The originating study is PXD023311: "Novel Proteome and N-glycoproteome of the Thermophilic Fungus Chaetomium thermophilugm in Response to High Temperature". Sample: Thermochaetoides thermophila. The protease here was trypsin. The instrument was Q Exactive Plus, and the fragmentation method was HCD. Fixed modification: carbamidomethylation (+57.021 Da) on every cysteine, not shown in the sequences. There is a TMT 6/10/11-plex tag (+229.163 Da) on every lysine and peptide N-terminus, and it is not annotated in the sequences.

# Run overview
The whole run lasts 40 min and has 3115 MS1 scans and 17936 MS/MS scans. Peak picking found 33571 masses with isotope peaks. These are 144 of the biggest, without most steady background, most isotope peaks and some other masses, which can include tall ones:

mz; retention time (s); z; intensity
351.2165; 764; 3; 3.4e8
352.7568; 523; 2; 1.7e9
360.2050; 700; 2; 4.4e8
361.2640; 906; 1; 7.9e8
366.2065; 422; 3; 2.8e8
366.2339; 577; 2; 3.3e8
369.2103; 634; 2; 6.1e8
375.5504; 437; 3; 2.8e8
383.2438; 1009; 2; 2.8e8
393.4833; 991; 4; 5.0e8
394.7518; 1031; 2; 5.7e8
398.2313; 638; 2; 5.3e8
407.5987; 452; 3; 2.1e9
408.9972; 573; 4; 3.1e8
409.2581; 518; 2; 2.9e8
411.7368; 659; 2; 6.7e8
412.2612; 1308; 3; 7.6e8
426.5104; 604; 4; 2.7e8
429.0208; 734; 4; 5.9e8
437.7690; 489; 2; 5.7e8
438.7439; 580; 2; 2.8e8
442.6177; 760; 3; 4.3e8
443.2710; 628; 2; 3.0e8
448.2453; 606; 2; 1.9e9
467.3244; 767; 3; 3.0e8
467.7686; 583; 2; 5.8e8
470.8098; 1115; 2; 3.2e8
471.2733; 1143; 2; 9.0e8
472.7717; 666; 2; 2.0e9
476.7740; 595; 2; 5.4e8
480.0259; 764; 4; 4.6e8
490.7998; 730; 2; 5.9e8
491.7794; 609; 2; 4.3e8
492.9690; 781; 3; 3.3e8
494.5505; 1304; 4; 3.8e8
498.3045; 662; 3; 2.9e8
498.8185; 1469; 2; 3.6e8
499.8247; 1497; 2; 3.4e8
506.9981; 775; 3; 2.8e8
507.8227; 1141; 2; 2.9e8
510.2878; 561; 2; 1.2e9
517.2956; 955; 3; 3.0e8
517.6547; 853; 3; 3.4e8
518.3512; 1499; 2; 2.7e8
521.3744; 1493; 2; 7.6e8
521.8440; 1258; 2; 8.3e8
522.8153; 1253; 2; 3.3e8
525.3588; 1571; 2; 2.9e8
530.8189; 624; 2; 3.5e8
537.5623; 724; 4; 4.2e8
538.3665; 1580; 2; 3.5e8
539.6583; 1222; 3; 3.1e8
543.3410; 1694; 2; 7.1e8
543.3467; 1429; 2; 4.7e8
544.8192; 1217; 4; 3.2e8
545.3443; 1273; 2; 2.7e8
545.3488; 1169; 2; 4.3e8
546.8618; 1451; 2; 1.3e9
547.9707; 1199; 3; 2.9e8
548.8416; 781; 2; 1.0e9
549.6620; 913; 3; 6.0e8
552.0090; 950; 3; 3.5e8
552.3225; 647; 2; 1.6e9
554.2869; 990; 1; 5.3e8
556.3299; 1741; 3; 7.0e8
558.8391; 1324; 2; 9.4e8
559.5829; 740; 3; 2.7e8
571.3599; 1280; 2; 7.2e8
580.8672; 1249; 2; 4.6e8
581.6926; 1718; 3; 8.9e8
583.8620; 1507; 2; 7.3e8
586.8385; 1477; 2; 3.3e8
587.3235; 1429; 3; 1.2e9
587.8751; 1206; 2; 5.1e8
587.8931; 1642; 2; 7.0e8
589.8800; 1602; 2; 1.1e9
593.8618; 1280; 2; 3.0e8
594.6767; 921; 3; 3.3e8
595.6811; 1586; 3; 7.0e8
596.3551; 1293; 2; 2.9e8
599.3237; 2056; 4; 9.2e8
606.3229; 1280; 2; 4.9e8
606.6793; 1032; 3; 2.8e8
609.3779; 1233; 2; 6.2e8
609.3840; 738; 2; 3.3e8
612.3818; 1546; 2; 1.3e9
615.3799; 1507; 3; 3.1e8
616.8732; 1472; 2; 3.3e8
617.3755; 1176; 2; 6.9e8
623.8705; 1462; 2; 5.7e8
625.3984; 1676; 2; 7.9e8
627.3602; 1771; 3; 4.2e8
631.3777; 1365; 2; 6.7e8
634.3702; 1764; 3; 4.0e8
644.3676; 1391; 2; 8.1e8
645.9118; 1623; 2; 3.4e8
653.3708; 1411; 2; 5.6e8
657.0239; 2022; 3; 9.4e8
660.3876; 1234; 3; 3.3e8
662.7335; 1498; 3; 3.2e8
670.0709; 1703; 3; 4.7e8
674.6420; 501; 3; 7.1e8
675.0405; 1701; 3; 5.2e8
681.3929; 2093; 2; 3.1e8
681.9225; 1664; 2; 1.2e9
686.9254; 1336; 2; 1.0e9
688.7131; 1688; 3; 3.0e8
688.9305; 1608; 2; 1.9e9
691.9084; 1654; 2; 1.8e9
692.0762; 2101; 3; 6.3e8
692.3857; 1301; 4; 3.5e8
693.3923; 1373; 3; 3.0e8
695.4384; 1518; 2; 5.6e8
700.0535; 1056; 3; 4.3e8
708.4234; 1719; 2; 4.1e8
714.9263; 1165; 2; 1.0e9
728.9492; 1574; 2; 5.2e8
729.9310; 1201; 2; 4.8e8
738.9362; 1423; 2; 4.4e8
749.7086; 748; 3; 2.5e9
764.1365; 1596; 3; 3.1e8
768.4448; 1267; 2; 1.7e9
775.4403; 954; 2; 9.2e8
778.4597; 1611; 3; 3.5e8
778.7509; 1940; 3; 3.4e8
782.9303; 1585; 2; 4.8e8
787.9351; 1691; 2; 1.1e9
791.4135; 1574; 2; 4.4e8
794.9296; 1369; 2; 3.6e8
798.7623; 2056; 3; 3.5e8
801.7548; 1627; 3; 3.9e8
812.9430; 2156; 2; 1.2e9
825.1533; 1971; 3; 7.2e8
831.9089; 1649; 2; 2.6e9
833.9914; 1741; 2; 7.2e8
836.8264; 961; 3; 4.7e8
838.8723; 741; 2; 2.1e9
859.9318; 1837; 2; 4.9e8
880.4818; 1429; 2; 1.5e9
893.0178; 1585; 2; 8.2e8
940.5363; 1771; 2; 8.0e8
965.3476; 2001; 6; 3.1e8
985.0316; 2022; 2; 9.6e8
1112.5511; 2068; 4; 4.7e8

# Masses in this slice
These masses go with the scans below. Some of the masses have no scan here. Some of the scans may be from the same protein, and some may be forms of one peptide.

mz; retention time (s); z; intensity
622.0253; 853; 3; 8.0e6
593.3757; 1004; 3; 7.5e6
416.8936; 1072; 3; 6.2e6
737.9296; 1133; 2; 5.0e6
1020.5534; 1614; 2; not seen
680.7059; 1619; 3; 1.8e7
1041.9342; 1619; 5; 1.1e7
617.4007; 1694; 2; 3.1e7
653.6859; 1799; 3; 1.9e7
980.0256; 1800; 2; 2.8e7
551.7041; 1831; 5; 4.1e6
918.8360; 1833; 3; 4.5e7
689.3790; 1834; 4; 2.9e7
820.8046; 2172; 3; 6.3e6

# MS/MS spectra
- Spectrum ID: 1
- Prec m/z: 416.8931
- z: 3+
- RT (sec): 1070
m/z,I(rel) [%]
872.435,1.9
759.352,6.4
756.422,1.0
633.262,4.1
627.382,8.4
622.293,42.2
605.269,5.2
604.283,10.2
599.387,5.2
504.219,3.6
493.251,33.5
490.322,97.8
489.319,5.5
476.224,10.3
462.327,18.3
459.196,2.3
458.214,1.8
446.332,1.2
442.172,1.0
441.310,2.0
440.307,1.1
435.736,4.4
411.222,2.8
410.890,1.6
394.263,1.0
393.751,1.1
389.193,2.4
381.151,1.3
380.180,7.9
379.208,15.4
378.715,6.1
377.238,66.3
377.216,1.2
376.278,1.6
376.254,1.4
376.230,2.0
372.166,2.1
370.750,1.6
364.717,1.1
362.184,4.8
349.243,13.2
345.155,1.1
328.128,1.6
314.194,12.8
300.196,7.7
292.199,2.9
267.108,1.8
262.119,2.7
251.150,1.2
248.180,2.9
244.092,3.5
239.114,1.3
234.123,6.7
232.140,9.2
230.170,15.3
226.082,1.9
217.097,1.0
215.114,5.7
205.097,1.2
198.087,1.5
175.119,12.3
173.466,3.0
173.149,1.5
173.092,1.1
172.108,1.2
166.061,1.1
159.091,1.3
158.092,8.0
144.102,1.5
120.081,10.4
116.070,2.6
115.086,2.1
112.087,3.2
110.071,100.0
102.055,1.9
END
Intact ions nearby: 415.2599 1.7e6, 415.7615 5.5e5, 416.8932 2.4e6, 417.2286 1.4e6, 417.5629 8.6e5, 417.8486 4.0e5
Proposed sequence: FLHENFGR
Match probability: 0.99
Competing matches: none in contention
Ion assignments:
102.06,immonium E
110.07,immonium H
112.09,immonium R-17
120.08,immonium F
158.09,y1-17
175.12,y1
205.10,internal FG
215.11,y2-17
226.08,internal EN-18
230.17,whole tag
232.14,y2
234.12,internal NF-28
239.11,internal HE-28
244.09,internal EN
251.15,internal LH
262.12,internal NF
267.11,internal HE
314.19,b3(2+)
349.24,a1
362.18,y3-17
377.24,b1
378.72,b4(2+)
379.21,y3
380.18,y6(2+)
381.15,internal HEN
410.89,precursor-18(3+)
411.22,precursor-17(3+)
435.74,b5(2+)
462.33,a2
476.22,y4-17
490.32,b2
493.25,y4
599.39,a3
604.28,y5-18
605.27,y5-17
622.29,y5
627.38,b3
756.42,b4
759.35,y6
872.44,y7

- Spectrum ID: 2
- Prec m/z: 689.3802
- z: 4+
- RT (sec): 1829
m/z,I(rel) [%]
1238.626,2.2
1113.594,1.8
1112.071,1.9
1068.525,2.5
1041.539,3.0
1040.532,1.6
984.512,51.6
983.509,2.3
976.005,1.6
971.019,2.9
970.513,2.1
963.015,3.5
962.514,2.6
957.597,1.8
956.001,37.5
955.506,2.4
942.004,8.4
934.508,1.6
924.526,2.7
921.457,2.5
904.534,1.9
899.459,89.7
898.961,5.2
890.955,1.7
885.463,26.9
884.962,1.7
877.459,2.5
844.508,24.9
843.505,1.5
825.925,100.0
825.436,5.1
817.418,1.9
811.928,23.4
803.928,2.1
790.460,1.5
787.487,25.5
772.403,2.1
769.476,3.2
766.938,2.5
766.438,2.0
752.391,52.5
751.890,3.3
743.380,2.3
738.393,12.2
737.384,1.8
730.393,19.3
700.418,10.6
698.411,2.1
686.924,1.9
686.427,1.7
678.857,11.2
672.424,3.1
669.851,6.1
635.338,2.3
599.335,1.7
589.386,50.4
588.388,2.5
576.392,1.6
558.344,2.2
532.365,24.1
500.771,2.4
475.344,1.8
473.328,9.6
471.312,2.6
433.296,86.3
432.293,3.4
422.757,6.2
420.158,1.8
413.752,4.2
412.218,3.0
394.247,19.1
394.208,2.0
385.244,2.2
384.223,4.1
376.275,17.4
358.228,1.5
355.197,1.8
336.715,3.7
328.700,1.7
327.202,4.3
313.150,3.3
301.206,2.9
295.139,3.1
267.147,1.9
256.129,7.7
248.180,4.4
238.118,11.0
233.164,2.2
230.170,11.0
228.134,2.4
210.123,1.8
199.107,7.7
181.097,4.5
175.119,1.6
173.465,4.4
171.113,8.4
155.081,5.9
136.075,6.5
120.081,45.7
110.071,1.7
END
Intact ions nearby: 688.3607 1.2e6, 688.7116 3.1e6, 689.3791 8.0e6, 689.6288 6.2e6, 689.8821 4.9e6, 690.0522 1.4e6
Proposed sequence: AGLSGDNRPTASFFFLGPTGVGK
Match probability: 0.99
Competing matches: none in contention
Ion assignments:
120.08,immonium F
155.08,internal GP
171.11,internal GL
181.10,internal PT-18
199.11,internal PT
230.17,whole tag
238.12,internal GPT-18
256.13,internal GPT
301.21,b1
313.15,internal GPTG
336.72,y5-18(2+)
355.20,internal PTGV
358.23,b2
376.28,y1
385.24,y6-18(2+)
394.25,y6(2+)
412.22,internal PTGVG
413.75,y7-18(2+)
422.76,y7(2+)
433.30,y2
471.31,b3
500.77,b8(2+)
532.37,y3
558.34,b4
589.39,y4
635.34,b11(2+)
669.85,b12-18(2+)
672.42,y5-18
678.86,b12(2+)
730.39,b6
743.38,b13-18(2+)
752.39,b13(2+)
769.48,y6-18
787.49,y6
817.42,b14-17(2+)
825.93,b14(2+)
844.51,y7
899.46,b15(2+)
956.00,b16(2+)
957.60,y8
976.01,b17-17(2+)
983.51,b8-17
984.51,b17(2+)
1112.07,b20(2+)

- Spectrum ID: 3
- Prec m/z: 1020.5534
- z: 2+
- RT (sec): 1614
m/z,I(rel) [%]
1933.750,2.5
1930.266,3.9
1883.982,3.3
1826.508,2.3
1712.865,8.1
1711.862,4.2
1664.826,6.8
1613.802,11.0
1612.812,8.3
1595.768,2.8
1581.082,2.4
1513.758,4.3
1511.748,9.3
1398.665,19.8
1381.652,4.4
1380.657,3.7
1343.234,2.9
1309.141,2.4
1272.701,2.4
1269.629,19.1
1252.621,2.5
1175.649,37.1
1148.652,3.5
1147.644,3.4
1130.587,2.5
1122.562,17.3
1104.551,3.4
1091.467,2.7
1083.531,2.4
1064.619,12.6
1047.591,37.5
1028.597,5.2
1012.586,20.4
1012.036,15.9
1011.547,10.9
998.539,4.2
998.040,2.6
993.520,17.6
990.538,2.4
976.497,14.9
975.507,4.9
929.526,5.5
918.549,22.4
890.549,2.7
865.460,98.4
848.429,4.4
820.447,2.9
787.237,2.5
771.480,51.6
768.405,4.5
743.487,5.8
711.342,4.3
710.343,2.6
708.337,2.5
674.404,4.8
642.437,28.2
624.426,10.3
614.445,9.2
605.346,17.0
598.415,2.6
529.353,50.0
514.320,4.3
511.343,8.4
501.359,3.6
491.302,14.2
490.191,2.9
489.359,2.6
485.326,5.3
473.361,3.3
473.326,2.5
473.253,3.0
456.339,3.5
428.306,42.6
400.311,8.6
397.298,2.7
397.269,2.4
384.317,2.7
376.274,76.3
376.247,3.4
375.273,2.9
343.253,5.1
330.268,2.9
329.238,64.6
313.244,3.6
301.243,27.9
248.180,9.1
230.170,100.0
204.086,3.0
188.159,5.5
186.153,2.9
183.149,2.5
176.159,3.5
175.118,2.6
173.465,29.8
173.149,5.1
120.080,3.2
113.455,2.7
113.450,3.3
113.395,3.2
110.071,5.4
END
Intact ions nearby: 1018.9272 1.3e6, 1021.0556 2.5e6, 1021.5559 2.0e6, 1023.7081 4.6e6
Proposed sequence: VVTIEFEQPYNDK
Match probability: 0.99
Competing matches: none in contention
Ion assignments:
120.08,immonium F
230.17,whole tag
301.24,a1
329.24,b1
376.27,y1
400.31,a2
428.31,b2
490.19,internal PYND
491.30,y2
501.36,a3
511.34,b3-18
529.35,b3
605.35,y3
614.45,a4
624.43,b4-18
642.44,b4
743.49,a5
768.41,y4
771.48,b5
848.43,y5-17
865.46,y5
890.55,a6
918.55,b6
975.51,y6-18
976.50,y6-17
993.52,y6
1011.55,precursor-18(2+)
1012.04,precursor-17(2+)
1047.59,b7
1104.55,y7-18
1122.56,y7
1175.65,b8
1269.63,y8
1272.70,b9
1380.66,y9-18
1381.65,y9-17
1398.67,y9
1511.75,y10
1595.77,y11-17
1612.81,y11
1613.80,y11 13C
1664.83,b12
1711.86,y12
1712.87,y12 13C

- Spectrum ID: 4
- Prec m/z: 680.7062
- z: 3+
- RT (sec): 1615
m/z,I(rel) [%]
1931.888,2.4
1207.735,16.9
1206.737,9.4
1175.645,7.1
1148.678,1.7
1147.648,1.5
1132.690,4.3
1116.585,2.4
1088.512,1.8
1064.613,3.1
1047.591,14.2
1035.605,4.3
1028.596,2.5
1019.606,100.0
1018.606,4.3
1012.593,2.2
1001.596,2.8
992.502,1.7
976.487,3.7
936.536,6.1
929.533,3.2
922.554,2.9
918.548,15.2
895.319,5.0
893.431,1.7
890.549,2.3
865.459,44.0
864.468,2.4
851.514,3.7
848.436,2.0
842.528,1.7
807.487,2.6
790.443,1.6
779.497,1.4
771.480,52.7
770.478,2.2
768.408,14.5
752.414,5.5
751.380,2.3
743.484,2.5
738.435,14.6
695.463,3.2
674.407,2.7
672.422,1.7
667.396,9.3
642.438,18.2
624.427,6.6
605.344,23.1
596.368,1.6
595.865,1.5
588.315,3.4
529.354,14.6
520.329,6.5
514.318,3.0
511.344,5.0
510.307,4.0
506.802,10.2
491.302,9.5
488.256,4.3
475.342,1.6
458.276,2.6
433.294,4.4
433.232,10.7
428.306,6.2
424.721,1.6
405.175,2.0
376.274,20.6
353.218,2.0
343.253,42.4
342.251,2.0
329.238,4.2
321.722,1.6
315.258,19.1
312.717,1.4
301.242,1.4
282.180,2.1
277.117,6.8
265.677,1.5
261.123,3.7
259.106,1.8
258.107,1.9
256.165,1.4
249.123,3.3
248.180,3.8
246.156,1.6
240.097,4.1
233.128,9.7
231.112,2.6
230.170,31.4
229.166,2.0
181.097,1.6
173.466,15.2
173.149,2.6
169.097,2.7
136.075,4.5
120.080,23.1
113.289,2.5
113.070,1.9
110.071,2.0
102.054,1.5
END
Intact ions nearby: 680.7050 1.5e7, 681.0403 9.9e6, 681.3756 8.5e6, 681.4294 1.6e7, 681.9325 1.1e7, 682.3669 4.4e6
The same neutral mass as scan 3, at another charge and at about the same time. Shared peaks include that scan's b6, b7, b8, y1, y2, y3, y4 and y5.
Proposed sequence: VVTIEFEQPYNDK
Match probability: 0.99
Competing matches: none in contention
Ion assignments:
102.05,immonium E
120.08,immonium F
136.08,immonium Y
230.17,whole tag
233.13,internal PY-28
240.10,internal EQ-18
246.16,y2(2+)
249.12,internal EF-28
258.11,internal EQ
259.11,internal EF-18
261.12,internal PY
277.12,internal EF
301.24,a1
329.24,b1
376.27,y1
405.18,internal FEQ
424.72,y5-17(2+)
428.31,b2
433.23,y5(2+)
488.26,y6-18(2+)
491.30,y2
511.34,b3-18
529.35,b3
588.32,y3-17
605.34,y3
624.43,b4-18
642.44,b4
743.48,a5
751.38,y4-17
768.41,y4
771.48,b5
848.44,y5-17
865.46,y5
890.55,a6
918.55,b6
976.49,y6-17
1047.59,b7
1147.65,a8
1175.65,b8
Likely interfering peptide: IPAIAFSGK [z=2] - y2 433.29, y3 520.33, y4 667.40, b5 695.46, y5 738.44, b6 842.53, y6 851.51, y7 922.55, y8 1019.61

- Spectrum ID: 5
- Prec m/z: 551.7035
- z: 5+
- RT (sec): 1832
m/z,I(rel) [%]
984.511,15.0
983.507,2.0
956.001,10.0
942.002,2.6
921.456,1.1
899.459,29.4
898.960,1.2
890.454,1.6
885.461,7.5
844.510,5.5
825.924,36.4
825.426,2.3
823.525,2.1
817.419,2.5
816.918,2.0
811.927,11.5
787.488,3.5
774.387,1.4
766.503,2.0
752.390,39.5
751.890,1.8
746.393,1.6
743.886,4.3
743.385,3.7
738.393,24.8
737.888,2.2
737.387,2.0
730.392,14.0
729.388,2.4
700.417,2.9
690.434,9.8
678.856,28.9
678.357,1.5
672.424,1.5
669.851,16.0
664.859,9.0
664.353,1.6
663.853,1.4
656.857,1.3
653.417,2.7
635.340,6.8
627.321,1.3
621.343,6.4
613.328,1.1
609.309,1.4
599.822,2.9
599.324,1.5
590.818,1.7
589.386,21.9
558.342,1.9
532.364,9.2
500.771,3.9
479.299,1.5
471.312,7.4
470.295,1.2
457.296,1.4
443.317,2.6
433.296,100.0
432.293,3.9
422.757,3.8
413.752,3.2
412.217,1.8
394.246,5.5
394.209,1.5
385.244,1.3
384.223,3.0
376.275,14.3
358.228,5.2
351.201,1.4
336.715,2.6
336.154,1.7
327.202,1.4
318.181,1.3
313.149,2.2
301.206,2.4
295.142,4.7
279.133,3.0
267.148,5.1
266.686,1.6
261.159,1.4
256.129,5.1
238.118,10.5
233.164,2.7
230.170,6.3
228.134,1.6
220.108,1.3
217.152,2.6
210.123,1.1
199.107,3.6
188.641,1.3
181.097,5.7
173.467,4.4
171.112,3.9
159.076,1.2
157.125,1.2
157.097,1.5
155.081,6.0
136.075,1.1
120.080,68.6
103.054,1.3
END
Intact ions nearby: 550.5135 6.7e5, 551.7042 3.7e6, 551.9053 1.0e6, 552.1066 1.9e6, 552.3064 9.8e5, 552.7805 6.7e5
Same neutral mass as scan 2, in a different charge state and at about the same time. The peaks in common include scan 2's y1, y2, y3, y4, y6, y6(2+), y7 and y7(2+).
Proposed sequence: AGLSGDNRPTASFFFLGPTGVGK
Match probability: 0.99
Competing matches: none in contention
Ion assignments:
120.08,immonium F
155.08,internal GP
157.10,internal GV
159.08,internal AS
171.11,internal GL
181.10,internal PT-18
188.64,y1(2+)
199.11,internal PT
217.15,y2(2+)
230.17,whole tag
233.16,internal FL-28
238.12,internal GPT-18
256.13,internal GPT
261.16,internal FL
266.69,y3(2+)
267.15,internal FF-28
295.14,internal FF
301.21,b1
313.15,internal GPTG
318.18,internal FLG
336.72,y5-18(2+)
358.23,b2
376.28,y1
385.24,y6-18(2+)
394.25,y6(2+)
412.22,internal PTGVG
413.75,y7-18(2+)
422.76,y7(2+)
433.30,y2
443.32,a3
470.30,y8-18(2+)
471.31,b3
479.30,y8(2+)
500.77,b8(2+)
532.36,y3
558.34,b4
589.39,y4
590.82,b10-18(2+)
599.82,b10(2+)
635.34,b11(2+)
669.85,b12-18(2+)
672.42,y5-18
678.86,b12(2+)
690.43,y5
730.39,b6
743.39,b13-18(2+)
743.89,b13-18(2+) 13C
752.39,b13(2+)
787.49,y6
816.92,b14-18(2+)
817.42,b14-18(2+) 13C
825.92,b14(2+)
844.51,y7
890.45,b15-18(2+)
899.46,b15(2+)
956.00,b16(2+)
983.51,b8-17
984.51,b17(2+)

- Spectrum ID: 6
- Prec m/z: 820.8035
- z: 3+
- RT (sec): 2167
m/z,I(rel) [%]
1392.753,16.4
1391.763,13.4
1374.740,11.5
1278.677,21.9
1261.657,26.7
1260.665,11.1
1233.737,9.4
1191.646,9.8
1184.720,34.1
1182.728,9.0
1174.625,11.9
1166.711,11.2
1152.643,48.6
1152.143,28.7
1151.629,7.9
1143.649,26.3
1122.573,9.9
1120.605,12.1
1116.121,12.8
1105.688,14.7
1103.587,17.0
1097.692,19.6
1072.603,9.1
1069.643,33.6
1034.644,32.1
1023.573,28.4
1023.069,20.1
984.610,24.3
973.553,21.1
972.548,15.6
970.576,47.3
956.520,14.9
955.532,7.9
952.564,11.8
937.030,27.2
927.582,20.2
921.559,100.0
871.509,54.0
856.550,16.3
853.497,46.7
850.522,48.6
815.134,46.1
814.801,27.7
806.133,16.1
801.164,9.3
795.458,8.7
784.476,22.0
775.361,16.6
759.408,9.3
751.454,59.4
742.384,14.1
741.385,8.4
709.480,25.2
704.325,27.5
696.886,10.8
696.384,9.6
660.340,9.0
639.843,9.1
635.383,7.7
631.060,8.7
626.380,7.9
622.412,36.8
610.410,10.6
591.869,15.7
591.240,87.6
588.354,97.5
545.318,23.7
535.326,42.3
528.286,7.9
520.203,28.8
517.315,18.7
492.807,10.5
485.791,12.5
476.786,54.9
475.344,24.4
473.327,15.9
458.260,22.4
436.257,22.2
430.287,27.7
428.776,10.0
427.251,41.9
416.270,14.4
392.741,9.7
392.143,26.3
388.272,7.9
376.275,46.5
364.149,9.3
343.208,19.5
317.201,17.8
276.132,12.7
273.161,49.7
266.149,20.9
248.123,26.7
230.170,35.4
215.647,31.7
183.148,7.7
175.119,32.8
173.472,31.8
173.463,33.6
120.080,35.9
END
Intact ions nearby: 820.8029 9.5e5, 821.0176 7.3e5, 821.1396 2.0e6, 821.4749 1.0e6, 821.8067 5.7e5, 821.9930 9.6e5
Proposed sequence: SVTAPVSVVISAFTLVDDVRR
Match probability: 0.99
Competing matches: none in contention
Ion assignments:
120.08,immonium F
175.12,y1
215.65,y3(2+)
230.17,whole tag
273.16,y4(2+)
317.20,b1
388.27,a2
416.27,b2
430.29,y3
517.32,b3
528.29,y4-17
545.32,y4
588.35,b4
639.84,y11(2+)
660.34,y5
696.38,y12(2+)
696.89,y12(2+) 13C
742.38,y6-17
759.41,y6
784.48,b6
795.46,y14(2+)
814.80,precursor-18(3+)
815.13,precursor-17(3+)
853.50,b7-18
871.51,b7
937.03,y17(2+)
952.56,b8-18
955.53,y8-18
956.52,y8-17
970.58,b8
972.55,y18(2+)
1023.07,y19(2+)
1023.57,y19(2+) 13C
1069.64,b9
1072.60,y20(2+)
1103.59,y9-17
1120.61,y9
1143.65,b20(2+)
1174.63,y10-17
1182.73,b10
1191.65,y10
1260.67,y11-18
1261.66,y11-17
1278.68,y11
1374.74,y12-17
1391.76,y12

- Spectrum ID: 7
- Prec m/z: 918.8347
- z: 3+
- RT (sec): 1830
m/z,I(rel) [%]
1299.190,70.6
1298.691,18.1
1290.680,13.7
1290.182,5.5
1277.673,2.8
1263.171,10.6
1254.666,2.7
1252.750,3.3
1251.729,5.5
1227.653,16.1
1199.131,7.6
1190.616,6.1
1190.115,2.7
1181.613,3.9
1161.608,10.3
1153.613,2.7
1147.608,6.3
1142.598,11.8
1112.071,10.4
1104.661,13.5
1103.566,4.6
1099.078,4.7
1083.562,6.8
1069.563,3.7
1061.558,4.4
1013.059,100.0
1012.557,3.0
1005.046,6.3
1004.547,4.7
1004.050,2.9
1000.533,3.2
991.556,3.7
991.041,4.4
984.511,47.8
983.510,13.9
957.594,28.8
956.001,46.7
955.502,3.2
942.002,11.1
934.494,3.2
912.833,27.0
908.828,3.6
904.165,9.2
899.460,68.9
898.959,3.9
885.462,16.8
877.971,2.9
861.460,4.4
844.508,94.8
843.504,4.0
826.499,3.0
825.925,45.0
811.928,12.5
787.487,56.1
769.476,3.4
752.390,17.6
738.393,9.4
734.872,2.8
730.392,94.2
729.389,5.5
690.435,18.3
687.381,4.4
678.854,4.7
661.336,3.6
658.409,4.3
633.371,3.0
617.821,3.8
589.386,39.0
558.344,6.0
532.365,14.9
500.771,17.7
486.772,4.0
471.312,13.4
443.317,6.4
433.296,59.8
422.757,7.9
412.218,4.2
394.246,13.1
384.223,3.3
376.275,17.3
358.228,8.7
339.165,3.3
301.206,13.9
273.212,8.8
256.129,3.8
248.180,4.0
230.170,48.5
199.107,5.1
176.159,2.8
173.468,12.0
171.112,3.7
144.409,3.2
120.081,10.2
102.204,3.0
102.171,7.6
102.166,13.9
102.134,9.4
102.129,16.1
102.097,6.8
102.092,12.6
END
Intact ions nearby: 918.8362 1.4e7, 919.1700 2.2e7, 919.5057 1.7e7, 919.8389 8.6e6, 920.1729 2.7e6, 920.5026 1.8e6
Same neutral mass as scan 5, in a different charge state and at about the same time. Recurring here: that scan's y2, y3, y4, y5, y6, y6(2+), y7 and y7(2+).
Proposed sequence: AGLSGDNRPTASFFFLGPTGVGK
Match probability: 0.99
Competing matches: none in contention
Ion assignments:
120.08,immonium F
171.11,internal GL
199.11,internal PT
230.17,whole tag
256.13,internal GPT
273.21,a1
301.21,b1
358.23,b2
376.28,y1
394.25,y6(2+)
412.22,internal PTGVG
422.76,y7(2+)
433.30,y2
443.32,a3
471.31,b3
500.77,b8(2+)
532.37,y3
558.34,b4
589.39,y4
678.85,b12(2+)
690.44,y5
730.39,b6
752.39,b13(2+)
769.48,y6-18
787.49,y6
825.93,b14(2+)
826.50,y7-18
844.51,y7
899.46,b15(2+)
912.83,precursor-18(3+)
956.00,b16(2+)
957.59,y8
983.51,b8-17
984.51,b17(2+)
1000.53,b8
1004.05,y17-18(2+)
1004.55,y17-17(2+)
1005.05,y17-17(2+) 13C
1013.06,y17(2+)
1061.56,y18-18(2+)
1083.56,b19(2+)
1099.08,y19(2+)
1103.57,b20-17(2+)
1104.66,y9
1112.07,b20(2+)
1142.60,y20(2+)
1161.61,b21(2+)
1181.61,b10-17
1190.12,b22(2+)
1190.62,y21-17(2+)
1199.13,y21(2+)
1227.65,y22(2+)
1251.73,y10

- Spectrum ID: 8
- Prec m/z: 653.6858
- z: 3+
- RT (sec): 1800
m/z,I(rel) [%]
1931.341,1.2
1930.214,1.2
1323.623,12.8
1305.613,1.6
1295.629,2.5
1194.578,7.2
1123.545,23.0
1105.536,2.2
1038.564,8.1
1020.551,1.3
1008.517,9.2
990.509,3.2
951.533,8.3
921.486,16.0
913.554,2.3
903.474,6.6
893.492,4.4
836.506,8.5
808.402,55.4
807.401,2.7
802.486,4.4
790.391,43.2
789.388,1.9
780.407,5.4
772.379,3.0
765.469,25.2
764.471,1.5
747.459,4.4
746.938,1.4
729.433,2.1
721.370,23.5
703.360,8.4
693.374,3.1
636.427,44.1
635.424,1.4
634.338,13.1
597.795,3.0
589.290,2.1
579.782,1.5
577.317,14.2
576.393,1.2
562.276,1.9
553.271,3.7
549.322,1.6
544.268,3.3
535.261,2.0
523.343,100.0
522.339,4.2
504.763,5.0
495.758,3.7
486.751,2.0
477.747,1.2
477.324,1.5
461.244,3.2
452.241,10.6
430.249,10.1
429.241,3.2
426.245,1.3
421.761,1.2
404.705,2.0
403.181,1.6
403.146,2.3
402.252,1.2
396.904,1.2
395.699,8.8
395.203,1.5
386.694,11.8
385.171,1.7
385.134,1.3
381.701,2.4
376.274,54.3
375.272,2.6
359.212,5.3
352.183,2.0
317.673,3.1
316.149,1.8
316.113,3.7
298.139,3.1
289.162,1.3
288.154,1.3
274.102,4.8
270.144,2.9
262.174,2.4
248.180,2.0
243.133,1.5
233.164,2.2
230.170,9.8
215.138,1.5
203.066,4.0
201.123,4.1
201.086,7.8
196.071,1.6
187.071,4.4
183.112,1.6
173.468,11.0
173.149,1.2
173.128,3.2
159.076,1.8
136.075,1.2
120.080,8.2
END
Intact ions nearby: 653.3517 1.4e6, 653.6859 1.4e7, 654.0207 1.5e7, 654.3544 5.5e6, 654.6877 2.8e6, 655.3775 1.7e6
Proposed sequence: EAFGSSLSDAELFK
Match probability: 0.99
Competing matches: none in contention
Ion assignments:
120.08,immonium F
159.08,internal DA-28
173.13,internal SL-28
183.11,internal SL-18
187.07,internal DA
201.09,internal AE
201.12,internal SL
203.07,internal SD
215.14,internal EL-28
230.17,whole tag
243.13,internal EL
262.17,y2(2+)
270.14,internal SSL-18
274.10,internal SDA
288.15,internal SSL
298.14,internal LSD-18
316.11,internal DAE
316.15,internal LSD
359.21,b1
376.27,y1
402.25,a2
403.15,internal SDAE
403.18,internal SLSD
430.25,b2
523.34,y2
549.32,a3
577.32,b3
634.34,b4
636.43,y3
693.37,a5
703.36,b5-18
721.37,b5
747.46,y4-18
765.47,y4
780.41,a6
790.39,b6-18
808.40,b6
836.51,y5
893.49,a7
903.47,b7-18
921.49,b7
951.53,y6
990.51,b8-18
1008.52,b8
1020.55,y7-18
1038.56,y7
1105.54,b9-18
1123.55,b9
1194.58,b10
1295.63,a11
1305.61,b11-18
1323.62,b11

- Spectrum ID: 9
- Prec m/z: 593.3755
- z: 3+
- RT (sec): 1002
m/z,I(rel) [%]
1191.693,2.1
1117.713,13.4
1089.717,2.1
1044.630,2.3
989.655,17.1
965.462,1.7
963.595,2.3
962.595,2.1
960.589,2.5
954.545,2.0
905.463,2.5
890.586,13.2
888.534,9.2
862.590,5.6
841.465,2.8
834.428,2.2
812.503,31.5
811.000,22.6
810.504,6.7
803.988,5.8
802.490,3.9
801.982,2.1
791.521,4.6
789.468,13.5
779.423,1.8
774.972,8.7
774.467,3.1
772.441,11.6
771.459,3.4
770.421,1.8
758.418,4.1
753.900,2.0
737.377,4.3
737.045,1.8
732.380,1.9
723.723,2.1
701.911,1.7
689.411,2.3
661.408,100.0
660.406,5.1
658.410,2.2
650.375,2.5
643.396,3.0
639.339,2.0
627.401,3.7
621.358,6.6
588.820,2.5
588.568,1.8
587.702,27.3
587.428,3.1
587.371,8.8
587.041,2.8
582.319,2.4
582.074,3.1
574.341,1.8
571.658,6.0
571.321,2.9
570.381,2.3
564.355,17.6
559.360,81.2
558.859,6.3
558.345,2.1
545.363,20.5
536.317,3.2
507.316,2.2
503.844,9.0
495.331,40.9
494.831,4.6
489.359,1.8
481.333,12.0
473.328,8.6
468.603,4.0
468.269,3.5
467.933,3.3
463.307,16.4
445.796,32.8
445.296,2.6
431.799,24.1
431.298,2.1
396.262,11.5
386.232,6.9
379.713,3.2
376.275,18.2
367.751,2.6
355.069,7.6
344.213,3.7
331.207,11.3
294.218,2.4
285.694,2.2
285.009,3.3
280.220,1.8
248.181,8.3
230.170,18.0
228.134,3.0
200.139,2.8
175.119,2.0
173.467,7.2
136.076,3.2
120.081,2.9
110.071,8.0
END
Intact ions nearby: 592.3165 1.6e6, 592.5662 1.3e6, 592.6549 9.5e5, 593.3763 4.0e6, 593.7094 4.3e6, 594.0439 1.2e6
Proposed sequence: KFGVVQPTSK
Match probability: 0.99
Competing matches: none in contention
Ion assignments:
120.08,immonium F
200.14,internal VQ-28
228.13,internal VQ
230.17,whole tag
294.22,b1(2+)
331.21,y4(2+)
367.75,b2(2+)
376.28,y1
386.23,y5-18(2+)
396.26,b3(2+)
445.30,y2-18
445.80,b4(2+)
463.31,y2
495.33,b5(2+)
559.36,b6(2+)
564.36,y3
587.37,precursor-18(3+)
587.43,b1
587.70,precursor-17(3+)
643.40,y4-18
658.41,b8(2+)
661.41,y4
771.46,y5-18
772.44,y5-17
789.47,y5
791.52,b3
862.59,a4
888.53,y6
890.59,b4
989.66,b5
1044.63,y8
1089.72,a6
1117.71,b6
1191.69,y9

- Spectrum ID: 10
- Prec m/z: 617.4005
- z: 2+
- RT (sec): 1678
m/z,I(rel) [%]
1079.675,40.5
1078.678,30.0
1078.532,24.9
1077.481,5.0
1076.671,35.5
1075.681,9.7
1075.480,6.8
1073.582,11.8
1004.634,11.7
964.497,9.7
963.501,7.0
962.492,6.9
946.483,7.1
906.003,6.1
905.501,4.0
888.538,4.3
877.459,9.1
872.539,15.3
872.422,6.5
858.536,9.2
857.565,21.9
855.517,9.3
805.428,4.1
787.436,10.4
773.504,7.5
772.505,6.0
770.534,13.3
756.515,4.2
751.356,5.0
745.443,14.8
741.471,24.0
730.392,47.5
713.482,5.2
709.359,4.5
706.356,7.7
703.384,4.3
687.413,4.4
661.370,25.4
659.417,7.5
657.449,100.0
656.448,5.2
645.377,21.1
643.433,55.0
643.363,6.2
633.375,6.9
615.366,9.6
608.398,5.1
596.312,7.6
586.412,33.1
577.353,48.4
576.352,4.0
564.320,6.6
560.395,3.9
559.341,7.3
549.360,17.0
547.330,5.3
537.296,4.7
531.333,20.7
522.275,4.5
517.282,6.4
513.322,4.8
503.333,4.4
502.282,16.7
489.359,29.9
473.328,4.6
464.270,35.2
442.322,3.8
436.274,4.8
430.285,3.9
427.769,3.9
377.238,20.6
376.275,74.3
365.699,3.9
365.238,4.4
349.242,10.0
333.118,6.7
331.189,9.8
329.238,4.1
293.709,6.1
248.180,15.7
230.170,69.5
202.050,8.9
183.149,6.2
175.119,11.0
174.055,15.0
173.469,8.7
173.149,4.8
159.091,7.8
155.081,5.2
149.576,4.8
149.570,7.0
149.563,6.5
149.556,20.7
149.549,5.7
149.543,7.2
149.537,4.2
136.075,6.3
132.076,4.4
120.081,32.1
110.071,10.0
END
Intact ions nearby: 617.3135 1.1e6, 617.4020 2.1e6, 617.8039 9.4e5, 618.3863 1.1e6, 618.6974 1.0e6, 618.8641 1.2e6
Proposed sequence: FSLPAIK
Match probability: 0.99
Competing matches: none in contention
Ion assignments:
120.08,immonium F
230.17,whole tag
349.24,a1
376.28,y1
377.24,b1
436.27,a2
464.27,b2
489.36,y2
549.36,a3
559.34,b3-18
560.40,y3
577.35,b3
608.40,precursor-18(2+)
657.45,y4
745.44,b5
770.53,y5
857.57,y6

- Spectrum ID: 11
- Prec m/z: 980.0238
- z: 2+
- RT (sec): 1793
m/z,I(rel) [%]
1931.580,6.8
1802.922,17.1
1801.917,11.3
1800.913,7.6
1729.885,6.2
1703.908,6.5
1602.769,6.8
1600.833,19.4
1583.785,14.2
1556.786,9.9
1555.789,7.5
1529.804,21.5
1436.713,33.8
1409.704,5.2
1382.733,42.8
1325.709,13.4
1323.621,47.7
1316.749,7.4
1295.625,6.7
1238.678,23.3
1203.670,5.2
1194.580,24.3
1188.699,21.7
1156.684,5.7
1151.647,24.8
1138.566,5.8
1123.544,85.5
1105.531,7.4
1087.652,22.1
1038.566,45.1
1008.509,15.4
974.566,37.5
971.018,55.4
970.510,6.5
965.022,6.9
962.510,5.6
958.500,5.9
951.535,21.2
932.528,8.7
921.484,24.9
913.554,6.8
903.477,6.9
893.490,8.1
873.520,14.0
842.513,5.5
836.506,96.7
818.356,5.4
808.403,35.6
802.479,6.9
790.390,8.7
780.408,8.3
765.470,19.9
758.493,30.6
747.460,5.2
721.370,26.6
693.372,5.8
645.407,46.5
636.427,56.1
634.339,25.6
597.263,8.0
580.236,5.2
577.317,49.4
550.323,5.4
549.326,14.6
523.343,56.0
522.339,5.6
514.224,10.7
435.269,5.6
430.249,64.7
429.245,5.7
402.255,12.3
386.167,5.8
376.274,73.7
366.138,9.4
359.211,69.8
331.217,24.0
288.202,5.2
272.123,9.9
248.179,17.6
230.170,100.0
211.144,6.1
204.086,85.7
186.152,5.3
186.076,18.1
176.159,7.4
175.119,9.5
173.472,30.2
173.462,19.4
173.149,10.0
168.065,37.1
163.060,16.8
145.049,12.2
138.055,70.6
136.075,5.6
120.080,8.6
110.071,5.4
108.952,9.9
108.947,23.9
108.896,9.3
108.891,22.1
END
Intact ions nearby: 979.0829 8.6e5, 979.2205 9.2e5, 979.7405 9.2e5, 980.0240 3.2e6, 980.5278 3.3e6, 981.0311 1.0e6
The same neutral mass as scan 8, at another charge and at about the same time. Shared peaks include scan 8's b11, y1, y2, y3, y4, y5, y6 and y7.
Proposed sequence: EAFGSSLSDAELFK
Match probability: 0.99
Competing matches: none in contention
Ion assignments:
120.08,immonium F
230.17,whole tag
331.22,a1
359.21,b1
376.27,y1
402.26,a2
430.25,b2
523.34,y2
549.33,a3
577.32,b3
634.34,b4
636.43,y3
693.37,a5
721.37,b5
747.46,y4-18
765.47,y4
780.41,a6
790.39,b6-18
808.40,b6
836.51,y5
893.49,a7
903.48,b7-18
921.48,b7
951.54,y6
971.02,precursor-18(2+)
1008.51,b8
1038.57,y7
1105.53,b9-18
1123.54,b9
1151.65,y8
1194.58,b10
1238.68,y9
1295.63,a11
1323.62,b11
1325.71,y10
1382.73,y11
1436.71,b12
1529.80,y12
1555.79,a13
1556.79,a13 13C
1583.79,b13
1600.83,y13

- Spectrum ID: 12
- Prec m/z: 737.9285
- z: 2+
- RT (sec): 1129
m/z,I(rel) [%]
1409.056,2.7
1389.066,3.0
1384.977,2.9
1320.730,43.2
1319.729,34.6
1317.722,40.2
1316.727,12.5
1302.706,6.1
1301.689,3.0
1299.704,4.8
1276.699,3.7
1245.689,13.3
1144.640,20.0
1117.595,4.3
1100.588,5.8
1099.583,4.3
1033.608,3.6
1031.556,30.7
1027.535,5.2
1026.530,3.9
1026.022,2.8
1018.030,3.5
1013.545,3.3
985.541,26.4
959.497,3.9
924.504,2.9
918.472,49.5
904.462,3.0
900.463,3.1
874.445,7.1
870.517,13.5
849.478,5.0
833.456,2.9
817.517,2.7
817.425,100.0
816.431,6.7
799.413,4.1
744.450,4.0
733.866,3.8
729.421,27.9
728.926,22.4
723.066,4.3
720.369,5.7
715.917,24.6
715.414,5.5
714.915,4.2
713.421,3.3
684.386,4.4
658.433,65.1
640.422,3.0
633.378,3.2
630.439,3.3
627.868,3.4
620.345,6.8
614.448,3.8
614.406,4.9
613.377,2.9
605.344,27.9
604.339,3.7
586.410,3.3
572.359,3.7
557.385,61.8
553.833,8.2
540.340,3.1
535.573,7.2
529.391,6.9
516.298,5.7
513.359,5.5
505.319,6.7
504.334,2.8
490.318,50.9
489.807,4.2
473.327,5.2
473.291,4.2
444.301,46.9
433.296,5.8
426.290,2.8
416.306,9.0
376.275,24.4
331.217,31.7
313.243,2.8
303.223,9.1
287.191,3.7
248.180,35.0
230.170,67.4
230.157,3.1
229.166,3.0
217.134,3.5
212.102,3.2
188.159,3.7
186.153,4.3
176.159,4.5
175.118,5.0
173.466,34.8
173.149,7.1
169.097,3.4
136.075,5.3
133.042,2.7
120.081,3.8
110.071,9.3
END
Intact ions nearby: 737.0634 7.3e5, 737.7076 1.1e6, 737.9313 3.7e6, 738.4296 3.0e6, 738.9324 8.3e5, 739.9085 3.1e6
Proposed sequence: TLLTPDDNK
Match probability: 0.99
Competing matches: none in contention
Ion assignments:
230.17,whole tag
303.22,a1
331.22,b1
376.28,y1
416.31,a2
426.29,b2-18
444.30,b2
473.29,y2-17
490.32,y2
529.39,a3
557.39,b3
605.34,y3
630.44,a4
640.42,b4-18
658.43,b4
720.37,y4
728.93,precursor-18(2+)
729.42,precursor-17(2+)
799.41,y5-18
817.43,y5
870.52,b6
900.46,y6-18
918.47,y6
985.54,b7
1013.55,y7-18
1031.56,y7
1099.58,b8
1100.59,b8 13C
1144.64,y8

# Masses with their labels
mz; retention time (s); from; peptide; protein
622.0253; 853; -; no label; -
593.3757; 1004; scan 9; KFGVVQPTSK; Phosphoribosylformylglycinamidine synthase (G0S4K1)
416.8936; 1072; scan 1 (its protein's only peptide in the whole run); FLHENFGR; Adenylate cyclase (G0SCD7) (rests on one peptide)
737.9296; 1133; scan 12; TLLTPDDNK; Phosphoribosylformylglycinamidine synthase (G0S4K1)
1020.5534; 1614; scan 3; VVTIEFEQPYNDK; Phosphoribosylformylglycinamidine synthase (G0S4K1)
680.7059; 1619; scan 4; VVTIEFEQPYNDK; Phosphoribosylformylglycinamidine synthase (G0S4K1)
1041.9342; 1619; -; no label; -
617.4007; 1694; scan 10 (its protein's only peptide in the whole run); FSLPAIK; Signal peptidase subunit 3 (G0S7R1) (rests on one peptide)
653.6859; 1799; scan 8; EAFGSSLSDAELFK; Phosphoribosylformylglycinamidine synthase (G0S4K1)
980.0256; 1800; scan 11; EAFGSSLSDAELFK; Phosphoribosylformylglycinamidine synthase (G0S4K1)
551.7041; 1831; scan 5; AGLSGDNRPTASFFFLGPTGVGK; Putative heat shock protein (G0SCQ6)
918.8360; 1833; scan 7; AGLSGDNRPTASFFFLGPTGVGK; Putative heat shock protein (G0SCQ6)
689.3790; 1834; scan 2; AGLSGDNRPTASFFFLGPTGVGK; Putative heat shock protein (G0SCQ6)
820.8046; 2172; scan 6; SVTAPVSVVISAFTLVDDVRR; Phosphoribosylformylglycinamidine synthase (G0S4K1)

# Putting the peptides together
- Scans 3, 4, 6, 8, 9, 11 and 12: 5 peptides of Phosphoribosylformylglycinamidine synthase (CTHT_0031290, G0S4K1, Chaetomium thermophilum). These scans cover residues 114-126, 397-405, 649-662, 830-850 and 1001-1010 of its 1355 residues.